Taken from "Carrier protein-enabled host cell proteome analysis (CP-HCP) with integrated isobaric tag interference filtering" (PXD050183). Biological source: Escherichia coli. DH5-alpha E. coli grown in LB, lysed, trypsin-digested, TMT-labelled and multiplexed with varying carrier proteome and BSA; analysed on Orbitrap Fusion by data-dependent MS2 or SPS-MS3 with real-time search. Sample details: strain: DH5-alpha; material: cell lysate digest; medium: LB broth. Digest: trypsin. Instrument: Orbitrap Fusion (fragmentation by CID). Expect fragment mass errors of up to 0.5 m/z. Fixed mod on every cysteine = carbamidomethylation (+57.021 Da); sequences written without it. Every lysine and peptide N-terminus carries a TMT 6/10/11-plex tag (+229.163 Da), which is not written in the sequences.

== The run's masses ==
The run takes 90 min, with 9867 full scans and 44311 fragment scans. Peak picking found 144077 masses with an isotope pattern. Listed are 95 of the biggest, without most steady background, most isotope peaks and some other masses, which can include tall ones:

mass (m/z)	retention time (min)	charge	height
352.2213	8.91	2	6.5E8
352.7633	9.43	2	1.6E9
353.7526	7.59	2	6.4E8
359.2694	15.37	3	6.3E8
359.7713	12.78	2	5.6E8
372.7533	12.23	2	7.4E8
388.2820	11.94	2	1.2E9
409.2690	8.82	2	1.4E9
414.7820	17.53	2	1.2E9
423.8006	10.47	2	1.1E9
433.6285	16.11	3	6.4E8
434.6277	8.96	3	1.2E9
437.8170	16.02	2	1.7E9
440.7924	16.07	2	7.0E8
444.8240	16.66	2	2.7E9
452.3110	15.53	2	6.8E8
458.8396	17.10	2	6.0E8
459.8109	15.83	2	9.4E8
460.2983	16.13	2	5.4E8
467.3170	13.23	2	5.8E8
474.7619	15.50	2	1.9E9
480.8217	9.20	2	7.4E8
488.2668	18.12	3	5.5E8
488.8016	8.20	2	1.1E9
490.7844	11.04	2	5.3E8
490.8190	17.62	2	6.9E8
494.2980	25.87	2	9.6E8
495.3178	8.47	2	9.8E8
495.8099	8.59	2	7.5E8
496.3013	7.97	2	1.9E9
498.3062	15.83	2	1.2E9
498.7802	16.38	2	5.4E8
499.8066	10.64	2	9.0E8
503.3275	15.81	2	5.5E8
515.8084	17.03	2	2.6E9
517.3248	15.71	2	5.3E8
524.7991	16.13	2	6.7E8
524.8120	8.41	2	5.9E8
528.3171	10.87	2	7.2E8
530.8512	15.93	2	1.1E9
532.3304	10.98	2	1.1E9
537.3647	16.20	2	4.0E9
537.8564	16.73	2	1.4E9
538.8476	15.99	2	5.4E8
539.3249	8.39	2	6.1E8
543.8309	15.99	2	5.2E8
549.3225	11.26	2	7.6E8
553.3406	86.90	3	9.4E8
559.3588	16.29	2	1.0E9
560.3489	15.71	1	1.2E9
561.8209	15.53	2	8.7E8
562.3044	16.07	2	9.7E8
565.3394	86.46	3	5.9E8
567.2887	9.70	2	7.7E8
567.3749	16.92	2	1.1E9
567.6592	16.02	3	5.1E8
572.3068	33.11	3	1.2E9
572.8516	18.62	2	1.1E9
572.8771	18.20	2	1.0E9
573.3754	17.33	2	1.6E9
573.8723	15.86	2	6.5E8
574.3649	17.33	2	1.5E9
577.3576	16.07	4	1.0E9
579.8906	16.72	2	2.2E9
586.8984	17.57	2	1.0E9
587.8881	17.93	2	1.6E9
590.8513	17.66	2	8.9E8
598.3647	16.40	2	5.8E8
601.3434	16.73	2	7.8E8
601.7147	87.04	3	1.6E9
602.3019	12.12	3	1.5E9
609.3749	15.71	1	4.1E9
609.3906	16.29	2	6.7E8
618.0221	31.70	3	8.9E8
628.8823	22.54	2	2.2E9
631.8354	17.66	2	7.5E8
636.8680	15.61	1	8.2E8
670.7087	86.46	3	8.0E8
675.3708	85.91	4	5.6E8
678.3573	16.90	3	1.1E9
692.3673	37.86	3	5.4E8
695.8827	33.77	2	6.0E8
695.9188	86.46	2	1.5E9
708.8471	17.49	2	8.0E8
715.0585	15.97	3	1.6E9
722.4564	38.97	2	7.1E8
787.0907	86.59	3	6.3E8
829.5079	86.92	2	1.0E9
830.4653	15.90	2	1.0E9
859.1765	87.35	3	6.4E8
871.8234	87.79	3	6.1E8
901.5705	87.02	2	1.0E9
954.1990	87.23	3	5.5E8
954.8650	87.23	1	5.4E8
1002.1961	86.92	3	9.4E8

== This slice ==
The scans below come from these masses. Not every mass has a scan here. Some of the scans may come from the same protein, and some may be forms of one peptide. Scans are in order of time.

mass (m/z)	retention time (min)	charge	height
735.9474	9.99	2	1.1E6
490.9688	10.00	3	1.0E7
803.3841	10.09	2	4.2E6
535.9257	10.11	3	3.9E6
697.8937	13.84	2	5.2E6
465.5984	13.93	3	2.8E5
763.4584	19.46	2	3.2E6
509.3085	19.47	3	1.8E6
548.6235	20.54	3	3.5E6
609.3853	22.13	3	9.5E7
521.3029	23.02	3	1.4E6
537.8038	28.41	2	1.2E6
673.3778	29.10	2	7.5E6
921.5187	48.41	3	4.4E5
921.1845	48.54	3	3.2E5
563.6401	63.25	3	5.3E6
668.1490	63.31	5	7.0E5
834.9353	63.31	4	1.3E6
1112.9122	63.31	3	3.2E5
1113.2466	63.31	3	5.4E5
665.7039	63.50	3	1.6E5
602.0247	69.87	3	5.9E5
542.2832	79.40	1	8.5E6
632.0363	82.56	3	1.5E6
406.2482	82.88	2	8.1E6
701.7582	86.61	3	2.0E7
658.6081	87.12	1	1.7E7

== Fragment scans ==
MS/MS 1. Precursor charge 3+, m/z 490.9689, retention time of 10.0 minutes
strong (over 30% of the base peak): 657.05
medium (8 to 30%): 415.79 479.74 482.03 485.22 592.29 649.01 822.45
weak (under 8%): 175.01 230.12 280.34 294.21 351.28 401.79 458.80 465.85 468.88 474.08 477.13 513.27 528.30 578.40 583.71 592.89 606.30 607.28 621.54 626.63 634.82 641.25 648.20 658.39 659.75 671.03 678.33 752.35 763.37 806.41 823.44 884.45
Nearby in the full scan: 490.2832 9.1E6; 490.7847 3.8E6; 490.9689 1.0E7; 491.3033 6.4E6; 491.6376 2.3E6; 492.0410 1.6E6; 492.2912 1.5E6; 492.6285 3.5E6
Marked peaks: 175.01 is y1; 415.79 is b3 2+; 479.74 is b4 2+; 485.22 is precursor-H2O 3+; 513.27 is y4; 528.30 is b5 2+; 592.29 is b6 2+; 641.25 is y5; 649.01 is b7 2+; 884.45 is y7
Peptide candidates: {"KNEQPQIR": "high, 99%"}

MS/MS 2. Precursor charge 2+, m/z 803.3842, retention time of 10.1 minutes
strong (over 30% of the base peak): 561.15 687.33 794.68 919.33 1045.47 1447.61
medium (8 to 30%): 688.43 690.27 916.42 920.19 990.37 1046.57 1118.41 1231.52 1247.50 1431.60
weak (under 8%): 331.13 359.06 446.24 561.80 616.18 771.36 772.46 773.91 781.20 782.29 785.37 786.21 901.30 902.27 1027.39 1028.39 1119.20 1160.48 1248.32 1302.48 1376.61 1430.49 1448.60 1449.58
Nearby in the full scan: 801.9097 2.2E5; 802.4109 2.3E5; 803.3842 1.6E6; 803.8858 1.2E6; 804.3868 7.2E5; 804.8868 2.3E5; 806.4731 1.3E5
Marked peaks: 331.13 is a1; 359.06 is b1; 446.24 is b2; 561.15 is b3; 616.18 is y5; 687.33 is y6; 688.43 is y6 isotope; 690.27 is b4; 785.37 is y7-NH3; 794.68 is precursor-H2O 2+; 901.30 is b6-H2O; 902.27 is b6-NH3; 916.42 is y8; 919.33 is b6; 920.19 is b6 isotope; 990.37 is b7; 1027.39 is y9-H2O; 1045.47 is y9; 1046.57 is y9 isotope; 1118.41 is b8; 1160.48 is y10; 1231.52 is b9; 1247.50 is y11; 1248.32 is y11 isotope; 1302.48 is b10; 1431.60 is b11
Peptide candidates: {"ESDENDAQIAER": "high, 99%"}

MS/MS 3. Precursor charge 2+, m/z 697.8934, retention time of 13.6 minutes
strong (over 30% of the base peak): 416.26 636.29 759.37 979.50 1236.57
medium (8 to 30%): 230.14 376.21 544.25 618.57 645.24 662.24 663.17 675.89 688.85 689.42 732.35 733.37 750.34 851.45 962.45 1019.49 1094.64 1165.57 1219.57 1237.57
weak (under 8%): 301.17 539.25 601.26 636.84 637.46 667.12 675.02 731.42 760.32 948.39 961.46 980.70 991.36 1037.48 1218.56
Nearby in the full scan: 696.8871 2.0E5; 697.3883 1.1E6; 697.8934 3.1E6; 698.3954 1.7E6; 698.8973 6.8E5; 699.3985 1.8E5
Marked peaks: 301.17 is b1; 376.21 is y1; 416.26 is b2; 539.25 is y2; 544.25 is b3; 636.29 is y3; 645.24 is b4; 688.85 is precursor-H2O 2+; 731.42 is a5; 732.35 is y4-H2O; 733.37 is y4-NH3; 750.34 is y4; 759.37 is b5; 760.32 is b5 isotope; 851.45 is y5; 961.46 is y6-H2O; 962.45 is y6-NH3; 979.50 is y6; 1019.49 is b7; 1094.64 is y7
Peptide candidates: {"ADQTNPYK": "high, 99%"}

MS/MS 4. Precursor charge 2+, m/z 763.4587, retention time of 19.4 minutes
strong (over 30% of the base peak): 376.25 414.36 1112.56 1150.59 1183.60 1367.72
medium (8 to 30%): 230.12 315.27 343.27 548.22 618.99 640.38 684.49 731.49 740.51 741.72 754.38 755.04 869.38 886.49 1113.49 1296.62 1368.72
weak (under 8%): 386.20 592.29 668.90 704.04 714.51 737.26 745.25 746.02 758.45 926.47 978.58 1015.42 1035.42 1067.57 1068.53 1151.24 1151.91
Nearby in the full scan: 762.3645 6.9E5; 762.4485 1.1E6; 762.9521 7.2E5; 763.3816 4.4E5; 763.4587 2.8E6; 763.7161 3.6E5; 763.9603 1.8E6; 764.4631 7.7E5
Marked peaks: 315.27 is a1; 343.27 is b1; 376.25 is y1; 386.20 is a2; 414.36 is b2; 548.22 is y3; 592.29 is y9 2+; 640.38 is b4; 740.51 is y5-H2O or a5; 754.38 is precursor-H2O 2+; 758.45 is y5; 869.38 is y6-NH3; 886.49 is y6; 978.58 is b7; 1015.42 is y7; 1112.56 is y8; 1113.49 is y8 isotope; 1150.59 is b9; 1183.60 is y9
Peptide candidates: {"IAPEQPLGDK": "high, 99%"}

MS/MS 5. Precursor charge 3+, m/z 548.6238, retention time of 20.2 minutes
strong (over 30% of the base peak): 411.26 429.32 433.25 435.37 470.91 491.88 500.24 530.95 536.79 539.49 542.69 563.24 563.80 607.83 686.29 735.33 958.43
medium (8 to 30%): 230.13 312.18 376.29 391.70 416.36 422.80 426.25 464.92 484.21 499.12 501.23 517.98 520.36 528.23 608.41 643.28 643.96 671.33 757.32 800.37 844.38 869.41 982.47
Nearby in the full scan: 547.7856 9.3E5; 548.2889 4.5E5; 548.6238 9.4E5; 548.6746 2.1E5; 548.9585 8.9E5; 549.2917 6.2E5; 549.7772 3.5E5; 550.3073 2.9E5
Marked peaks: 312.18 is y2; 411.26 is y3; 422.80 is y7 2+; 435.37 is b6-H2O 2+; 470.91 is b7-H2O 2+; 542.69 is precursor-H2O 3+; 608.41 is b9-H2O 2+; 671.33 is b4; 686.29 is y5; 735.33 is b11 2+; 757.32 is y6; 800.37 is b5; 844.38 is y7; 869.41 is b6-H2O; 958.43 is b7
Peptide candidates: {"WPGTESAFQVHR": "high, 99%"}

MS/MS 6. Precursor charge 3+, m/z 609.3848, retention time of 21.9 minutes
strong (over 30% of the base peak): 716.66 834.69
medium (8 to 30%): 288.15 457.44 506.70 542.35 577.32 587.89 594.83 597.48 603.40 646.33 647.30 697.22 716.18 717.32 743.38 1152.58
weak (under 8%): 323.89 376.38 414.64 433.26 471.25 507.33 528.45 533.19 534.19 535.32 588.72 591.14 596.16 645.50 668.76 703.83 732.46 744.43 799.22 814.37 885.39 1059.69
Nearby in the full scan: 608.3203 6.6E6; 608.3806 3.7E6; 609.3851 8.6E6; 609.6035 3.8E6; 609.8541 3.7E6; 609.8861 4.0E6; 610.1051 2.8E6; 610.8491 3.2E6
Marked peaks: 323.89 is y6 2+; 414.64 is b4 2+; 471.25 is b5 2+; 506.70 is b6 2+; 528.45 is y11 2+; 533.19 is y5; 542.35 is b7 2+; 577.32 is y12 2+; 591.14 is b8 2+; 603.40 is precursor-H2O 3+; 646.33 is y6; 647.30 is b9 2+; 703.83 is b10 2+; 732.46 is b11 2+; 743.38 is y7; 744.43 is y7 isotope; 814.37 is y8; 885.39 is y9; 1152.58 is y12
Peptide candidates: {"SKPGIAAPIIGTSR": "high, 99%"}

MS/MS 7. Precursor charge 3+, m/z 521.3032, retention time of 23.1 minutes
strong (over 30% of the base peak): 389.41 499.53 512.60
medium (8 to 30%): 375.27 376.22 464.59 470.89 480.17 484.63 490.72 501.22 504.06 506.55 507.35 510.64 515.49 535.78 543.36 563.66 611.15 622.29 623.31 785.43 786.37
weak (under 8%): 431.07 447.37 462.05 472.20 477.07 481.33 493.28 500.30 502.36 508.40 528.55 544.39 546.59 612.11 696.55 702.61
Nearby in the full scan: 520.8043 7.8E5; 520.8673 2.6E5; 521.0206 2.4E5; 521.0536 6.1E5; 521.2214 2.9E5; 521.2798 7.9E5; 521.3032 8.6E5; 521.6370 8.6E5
Marked peaks: 376.22 is y1; 389.41 is b5 2+; 470.89 is b6 2+; 507.35 is y2; 508.40 is y2 isotope; 543.36 is b3; 544.39 is b3 isotope; 622.29 is y3; 623.31 is y3 isotope; 785.43 is y4; 786.37 is y4 isotope
Peptide candidates: {"LTVPHYDMK": "high, 99%"}

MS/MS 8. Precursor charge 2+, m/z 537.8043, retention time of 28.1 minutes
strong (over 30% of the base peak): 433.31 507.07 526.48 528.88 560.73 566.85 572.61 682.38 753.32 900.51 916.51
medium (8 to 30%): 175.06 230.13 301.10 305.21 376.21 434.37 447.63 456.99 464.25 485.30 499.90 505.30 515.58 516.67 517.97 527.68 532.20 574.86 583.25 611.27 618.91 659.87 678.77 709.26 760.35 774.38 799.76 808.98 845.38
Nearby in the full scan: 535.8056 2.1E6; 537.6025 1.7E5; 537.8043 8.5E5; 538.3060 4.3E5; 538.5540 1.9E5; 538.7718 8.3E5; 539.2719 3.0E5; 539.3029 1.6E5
Marked peaks: 175.06 is y1; 301.10 is b1; 305.21 is y2-NH3; 376.21 is y3-NH3; 464.25 is y4 or b2; 528.88 is precursor-H2O 2+; 583.25 is a3; 611.27 is y5 or b3; 682.38 is b4; 753.32 is b5; 774.38 is y6; 900.51 is b6
Peptide candidates: {"AYFAAFR": "high, 99%"}

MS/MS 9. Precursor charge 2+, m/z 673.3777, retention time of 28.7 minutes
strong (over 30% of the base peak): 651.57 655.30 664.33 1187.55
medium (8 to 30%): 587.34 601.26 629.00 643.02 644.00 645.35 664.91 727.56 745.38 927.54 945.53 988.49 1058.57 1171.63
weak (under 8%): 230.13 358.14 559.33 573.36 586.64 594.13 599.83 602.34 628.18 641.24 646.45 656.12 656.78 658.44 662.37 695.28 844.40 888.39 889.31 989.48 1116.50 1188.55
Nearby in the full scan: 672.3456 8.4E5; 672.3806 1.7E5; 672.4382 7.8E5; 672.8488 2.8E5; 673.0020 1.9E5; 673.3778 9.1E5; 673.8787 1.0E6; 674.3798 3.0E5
Marked peaks: 358.14 is b1; 559.33 is y5; 573.36 is a3; 601.26 is b3; 602.34 is b3 isotope; 664.33 is precursor-H2O 2+; 745.38 is y6; 844.40 is b5; 927.54 is b6-H2O; 945.53 is b6; 988.49 is y8; 989.48 is y8 isotope; 1058.57 is b7; 1171.63 is b8
Peptide candidates: {"QNEWGTLLR": "high, 99%"}

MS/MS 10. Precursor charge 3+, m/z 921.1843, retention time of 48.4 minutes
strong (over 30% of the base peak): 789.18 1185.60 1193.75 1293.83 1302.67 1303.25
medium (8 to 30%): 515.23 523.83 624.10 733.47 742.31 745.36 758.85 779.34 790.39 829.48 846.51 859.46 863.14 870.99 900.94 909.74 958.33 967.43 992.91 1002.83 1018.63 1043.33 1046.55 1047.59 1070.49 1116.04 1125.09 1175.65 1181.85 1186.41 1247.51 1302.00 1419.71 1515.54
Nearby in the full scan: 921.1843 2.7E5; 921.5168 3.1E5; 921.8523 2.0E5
Marked peaks: 515.23 is b3; 523.83 is y5 2+; 624.10 is y7 2+; 733.47 is y2; 742.31 is b5; 745.36 is y9 2+; 758.85 is b13 2+; 789.18 is y10 2+; 829.48 is y3-NH3 or b6; 846.51 is y3; 958.33 is b17 2+; 967.43 is y14 2+; 1046.55 is y5; 1047.59 is y5 isotope; 1070.49 is b9; 1175.65 is y6; 1181.85 is y18 2+; 1185.60 is b10; 1186.41 is b10 isotope; 1193.75 is b19 2+; 1515.54 is b13
Peptide candidates: {"GLDINSGALDSNEAEAEIKK": "high, 99%"}

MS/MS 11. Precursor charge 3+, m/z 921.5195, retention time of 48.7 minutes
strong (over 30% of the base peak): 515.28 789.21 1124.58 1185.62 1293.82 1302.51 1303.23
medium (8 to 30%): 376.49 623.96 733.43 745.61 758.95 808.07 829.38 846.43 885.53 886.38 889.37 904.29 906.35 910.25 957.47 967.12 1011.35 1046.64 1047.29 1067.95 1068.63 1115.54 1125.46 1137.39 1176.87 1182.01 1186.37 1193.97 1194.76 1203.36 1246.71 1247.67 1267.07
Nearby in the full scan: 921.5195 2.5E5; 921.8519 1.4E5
Marked peaks: 515.28 is b3; 623.96 is y7 2+; 733.43 is y2; 745.61 is y9 2+; 789.21 is y10 2+; 829.38 is b6; 846.43 is y11 2+ or y3; 886.38 is b7; 957.47 is b8; 967.12 is y14 2+; 1046.64 is y5; 1067.95 is y16 2+; 1124.58 is y17 2+; 1182.01 is y18 2+; 1185.62 is b10; 1193.97 is b19 2+; 1246.71 is y7; 1247.67 is y7 isotope
Peptide candidates: {"GLDINSGALDSNEAEAEIKK via the M+1 peak": "medium, 65%", "GLDINSGALDSN(deam)EAEAEIKK": "very low, 20%", "something unlisted": "very low, 15%"}

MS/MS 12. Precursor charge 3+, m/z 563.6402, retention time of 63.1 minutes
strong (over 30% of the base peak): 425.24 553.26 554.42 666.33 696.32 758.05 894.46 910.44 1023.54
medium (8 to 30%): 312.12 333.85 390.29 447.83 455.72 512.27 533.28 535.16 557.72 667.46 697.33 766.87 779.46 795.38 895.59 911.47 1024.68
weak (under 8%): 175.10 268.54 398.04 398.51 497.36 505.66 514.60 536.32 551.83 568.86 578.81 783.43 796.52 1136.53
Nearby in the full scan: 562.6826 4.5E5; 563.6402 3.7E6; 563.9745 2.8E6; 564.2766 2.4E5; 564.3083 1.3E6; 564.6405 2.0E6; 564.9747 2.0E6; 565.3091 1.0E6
Marked peaks: 175.10 is y1; 312.12 is y2; 333.85 is y5 2+; 390.29 is y6 2+ or a2; 425.24 is y3; 447.83 is y7 2+; 455.72 is b6 2+; 497.36 is y8 2+; 512.27 is b7 2+; 533.28 is b3; 553.26 is y4; 557.72 is precursor-H2O 3+; 568.86 is b8 2+; 578.81 is y9 2+; 666.33 is y5; 667.46 is y5 isotope; 696.32 is b4; 697.33 is b4 isotope; 758.05 is b11 2+; 779.46 is y6; 795.38 is b5; 796.52 is b5 isotope; 894.46 is y7; 895.59 is y7 isotope; 910.44 is b6; 911.47 is b6 isotope; 1023.54 is b7; 1024.68 is b7 isotope; 1136.53 is b8
Peptide candidates: {"GMDYVDILQIHR": "high, 99%"}

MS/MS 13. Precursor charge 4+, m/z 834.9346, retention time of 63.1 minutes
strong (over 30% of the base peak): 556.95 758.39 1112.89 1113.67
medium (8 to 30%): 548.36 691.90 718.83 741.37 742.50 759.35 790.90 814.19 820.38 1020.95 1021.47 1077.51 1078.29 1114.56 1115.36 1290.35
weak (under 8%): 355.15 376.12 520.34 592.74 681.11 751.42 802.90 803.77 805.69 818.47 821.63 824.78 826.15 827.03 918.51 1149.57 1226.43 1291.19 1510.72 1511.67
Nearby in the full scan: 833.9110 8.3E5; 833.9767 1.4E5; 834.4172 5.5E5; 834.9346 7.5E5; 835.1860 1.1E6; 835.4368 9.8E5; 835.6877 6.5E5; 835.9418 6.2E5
Compared with scan 4, this peptide measures about 1810.81 Da heavier. Recurring here: that scan's y1, y3 and y5.
Marked peaks: 376.12 is y1; 548.36 is y3; 556.95 is y8 2+; 741.37 is y5-NH3; 758.39 is y5; 759.35 is y5 isotope; 820.38 is a6; 1021.47 is b16 2+; 1077.51 is b17 2+; 1112.89 is b18 2+ or y8; 1226.43 is b20 2+; 1290.35 is b21 2+
Peptide candidates: {"QAYGQALAMYHGQTYQIAPEQPLGDK": "fairly high, 90%"}

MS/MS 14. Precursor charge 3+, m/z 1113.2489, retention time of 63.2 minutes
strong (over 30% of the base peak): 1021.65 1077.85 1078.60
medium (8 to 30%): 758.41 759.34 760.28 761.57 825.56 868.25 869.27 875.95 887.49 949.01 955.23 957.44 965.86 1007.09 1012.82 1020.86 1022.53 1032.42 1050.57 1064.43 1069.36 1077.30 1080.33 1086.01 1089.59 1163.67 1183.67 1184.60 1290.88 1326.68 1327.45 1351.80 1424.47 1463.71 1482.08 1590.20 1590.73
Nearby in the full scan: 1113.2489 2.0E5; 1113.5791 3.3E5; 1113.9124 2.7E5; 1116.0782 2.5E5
Against scan 13, the neutral mass is about 1.02 Da heavier. Recurring here: that scan's b16 2+, b17 2+ and y5.
Marked peaks: 758.41 is y5; 759.34 is y5 isotope; 825.56 is b13 2+; 875.95 is b14 2+; 957.44 is b15 2+; 1021.65 is b16 2+; 1032.42 is b8; 1077.85 is b17 2+; 1163.67 is b9; 1183.67 is y9; 1184.60 is y9 isotope; 1290.88 is b21 2+; 1326.68 is b10; 1424.47 is b24 2+; 1463.71 is b11
Peptide candidates: {"QAYGQALAMYHGQ(deam)TYQIAPEQPLGDK": "low, 60%", "QAYGQALAMYHGQTYQIAPEQPLGDK via the M+1 peak": "very low, 15%", "something unlisted": "very low, 25%"}

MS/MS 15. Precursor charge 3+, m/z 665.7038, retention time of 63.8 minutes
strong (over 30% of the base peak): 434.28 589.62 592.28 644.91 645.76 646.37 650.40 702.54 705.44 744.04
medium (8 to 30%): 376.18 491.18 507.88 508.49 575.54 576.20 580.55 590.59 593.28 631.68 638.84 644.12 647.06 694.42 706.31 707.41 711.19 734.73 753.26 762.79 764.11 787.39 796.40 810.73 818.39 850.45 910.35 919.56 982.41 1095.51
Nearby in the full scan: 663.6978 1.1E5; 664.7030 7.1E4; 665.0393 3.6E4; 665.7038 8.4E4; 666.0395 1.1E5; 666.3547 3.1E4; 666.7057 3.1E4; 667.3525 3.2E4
Marked peaks: 376.18 is y1; 491.18 is y2; 507.88 is b7 2+; 589.62 is b8 2+; 592.28 is y3; 593.28 is y3 isotope; 650.40 is b4; 702.54 is b10 2+; 705.44 is y4; 706.31 is y4 isotope; 744.04 is b11-H2O 2+; 753.26 is b11 2+; 787.39 is b5; 818.39 is y5; 1095.51 is y7
Peptide candidates: {"ADFSHINYIITDK": "high, 99%"}

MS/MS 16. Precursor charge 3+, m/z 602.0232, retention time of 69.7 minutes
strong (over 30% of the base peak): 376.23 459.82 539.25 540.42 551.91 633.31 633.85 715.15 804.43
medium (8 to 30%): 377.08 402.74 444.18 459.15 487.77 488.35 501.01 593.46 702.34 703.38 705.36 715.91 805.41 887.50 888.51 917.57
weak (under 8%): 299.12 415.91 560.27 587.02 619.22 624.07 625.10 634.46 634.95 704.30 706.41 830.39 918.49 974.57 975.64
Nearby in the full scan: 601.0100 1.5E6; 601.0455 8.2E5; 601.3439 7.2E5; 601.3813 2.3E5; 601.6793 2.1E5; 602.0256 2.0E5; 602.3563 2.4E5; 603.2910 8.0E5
Marked peaks: 376.23 is y1; 377.08 is y1 isotope; 402.74 is b6 2+; 415.91 is y4 2+; 444.18 is y5 2+; 459.15 is b7 2+; 487.77 is b8 2+; 501.01 is y6 2+; 539.25 is y2; 551.91 is b9 2+; 633.85 is b10 2+; 702.34 is y3; 703.38 is y3 isotope; 705.36 is b5; 715.15 is b11 2+; 804.43 is b6; 805.41 is b6 isotope; 830.39 is y4; 887.50 is y5; 917.57 is b7; 918.49 is b7 isotope; 974.57 is b8
Peptide candidates: {"YAGALVLGQYYK": "high, 99%"}

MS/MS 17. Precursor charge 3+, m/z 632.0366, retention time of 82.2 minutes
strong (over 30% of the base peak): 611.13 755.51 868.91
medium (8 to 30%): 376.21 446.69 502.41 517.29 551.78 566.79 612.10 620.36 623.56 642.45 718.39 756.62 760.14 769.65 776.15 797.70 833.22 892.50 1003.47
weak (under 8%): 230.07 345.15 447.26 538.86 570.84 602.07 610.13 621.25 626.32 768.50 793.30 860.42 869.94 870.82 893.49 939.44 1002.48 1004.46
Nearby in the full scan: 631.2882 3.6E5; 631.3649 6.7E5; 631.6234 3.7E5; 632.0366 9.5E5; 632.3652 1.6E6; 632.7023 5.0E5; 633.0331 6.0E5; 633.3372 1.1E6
Marked peaks: -
Peptide candidates: no reliable match

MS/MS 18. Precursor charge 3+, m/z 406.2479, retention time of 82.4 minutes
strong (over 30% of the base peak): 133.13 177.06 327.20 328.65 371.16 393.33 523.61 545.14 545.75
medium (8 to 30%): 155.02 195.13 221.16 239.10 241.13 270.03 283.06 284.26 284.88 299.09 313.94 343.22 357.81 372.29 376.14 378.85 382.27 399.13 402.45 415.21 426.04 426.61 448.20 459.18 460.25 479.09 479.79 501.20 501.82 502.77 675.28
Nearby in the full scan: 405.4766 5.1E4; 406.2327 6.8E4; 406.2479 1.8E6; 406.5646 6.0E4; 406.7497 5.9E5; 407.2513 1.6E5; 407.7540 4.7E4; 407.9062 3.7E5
Marked peaks: -
Peptide candidates: unassigned

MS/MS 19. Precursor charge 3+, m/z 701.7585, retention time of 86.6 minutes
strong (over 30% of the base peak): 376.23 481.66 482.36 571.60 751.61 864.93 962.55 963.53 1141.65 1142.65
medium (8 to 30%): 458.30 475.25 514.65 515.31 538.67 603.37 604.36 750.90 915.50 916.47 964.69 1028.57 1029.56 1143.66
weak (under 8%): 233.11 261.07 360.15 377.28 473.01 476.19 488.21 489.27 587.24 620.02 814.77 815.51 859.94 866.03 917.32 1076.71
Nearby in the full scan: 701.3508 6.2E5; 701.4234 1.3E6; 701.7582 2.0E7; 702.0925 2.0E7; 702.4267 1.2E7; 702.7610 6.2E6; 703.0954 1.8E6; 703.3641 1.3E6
Marked peaks: 376.23 is y1; 377.28 is y1 isotope; 458.30 is y2-NH3 or b6 2+; 475.25 is y2; 476.19 is y2 isotope; 481.66 is y6 2+; 514.65 is b7 2+; 538.67 is y7 2+; 571.60 is b8 2+; 603.37 is y3; 604.36 is y3 isotope; 620.02 is b9 2+; 750.90 is b11 2+; 864.93 is b13 2+; 915.50 is b6; 916.47 is b6 isotope; 962.55 is y6; 1028.57 is b7; 1029.56 is b7 isotope; 1141.65 is b8
Peptide candidates: {"TIVDQELLPYVQVK": "high, 99%"}

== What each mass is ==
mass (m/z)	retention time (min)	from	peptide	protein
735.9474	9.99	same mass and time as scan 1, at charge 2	KNEQPQIR	mlaC
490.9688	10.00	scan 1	KNEQPQIR	mlaC
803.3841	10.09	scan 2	ESDENDAQIAER	yajO
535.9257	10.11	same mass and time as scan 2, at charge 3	ESDENDAQIAER	yajO
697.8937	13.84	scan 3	ADQTNPYK	mlaC
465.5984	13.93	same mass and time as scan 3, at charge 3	ADQTNPYK	mlaC
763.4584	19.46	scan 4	IAPEQPLGDK	mlaC
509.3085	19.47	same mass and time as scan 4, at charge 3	IAPEQPLGDK	mlaC
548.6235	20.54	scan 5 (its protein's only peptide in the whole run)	WPGTESAFQVHR	yhbS (rests on one peptide)
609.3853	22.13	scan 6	SKPGIAAPIIGTSR	yajO
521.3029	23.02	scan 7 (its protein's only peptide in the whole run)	LTVPHYDMK	folK (rests on one peptide)
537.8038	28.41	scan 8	AYFAAFR	mlaC
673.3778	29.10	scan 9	QNEWGTLLR	mlaC
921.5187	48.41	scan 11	GLDINSGALDSNEAEAEIKK via the M+1 peak (uncertain)	ydjF
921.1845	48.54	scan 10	GLDINSGALDSNEAEAEIKK	ydjF
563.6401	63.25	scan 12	GMDYVDILQIHR	yajO
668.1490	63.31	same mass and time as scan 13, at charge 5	QAYGQALAMYHGQTYQIAPEQPLGDK	mlaC
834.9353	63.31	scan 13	QAYGQALAMYHGQTYQIAPEQPLGDK	mlaC
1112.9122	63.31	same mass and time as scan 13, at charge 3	QAYGQALAMYHGQTYQIAPEQPLGDK	mlaC
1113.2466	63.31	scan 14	QAYGQALAMYHGQ(deam)TYQIAPEQPLGDK (uncertain)	mlaC, if the peptide is right
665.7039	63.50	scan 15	ADFSHINYIITDK	ydjF
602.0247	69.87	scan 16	YAGALVLGQYYK	mlaC
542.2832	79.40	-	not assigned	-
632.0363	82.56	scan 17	not assigned	-
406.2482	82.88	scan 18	not assigned	-
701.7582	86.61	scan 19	TIVDQELLPYVQVK	mlaC
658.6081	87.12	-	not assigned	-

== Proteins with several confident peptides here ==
- Scans 1, 3, 4, 8, 9, 13, 16 and 19: 8 peptides of Intermembrane phospholipid transport system binding protein MlaC (mlaC, P0ADV7). These scans cover residues 22-29, 43-50, 58-83, 92-98, 103-128 and 178-186 of its 211 residues. Scan 14 may belong here too.
- Scans 2, 6 and 12: 3 peptides of 1-deoxyxylulose-5-phosphate synthase YajO (yajO, P77735). These scans cover residues 117-128, 242-253 and 275-288 of its 324 residues.
- Scans 10, 11 and 15: 2 peptides of Uncharacterized HTH-type transcriptional regulator YdjF (ydjF, P77721). These scans cover residues 175-194 and 221-233 of its 252 residues.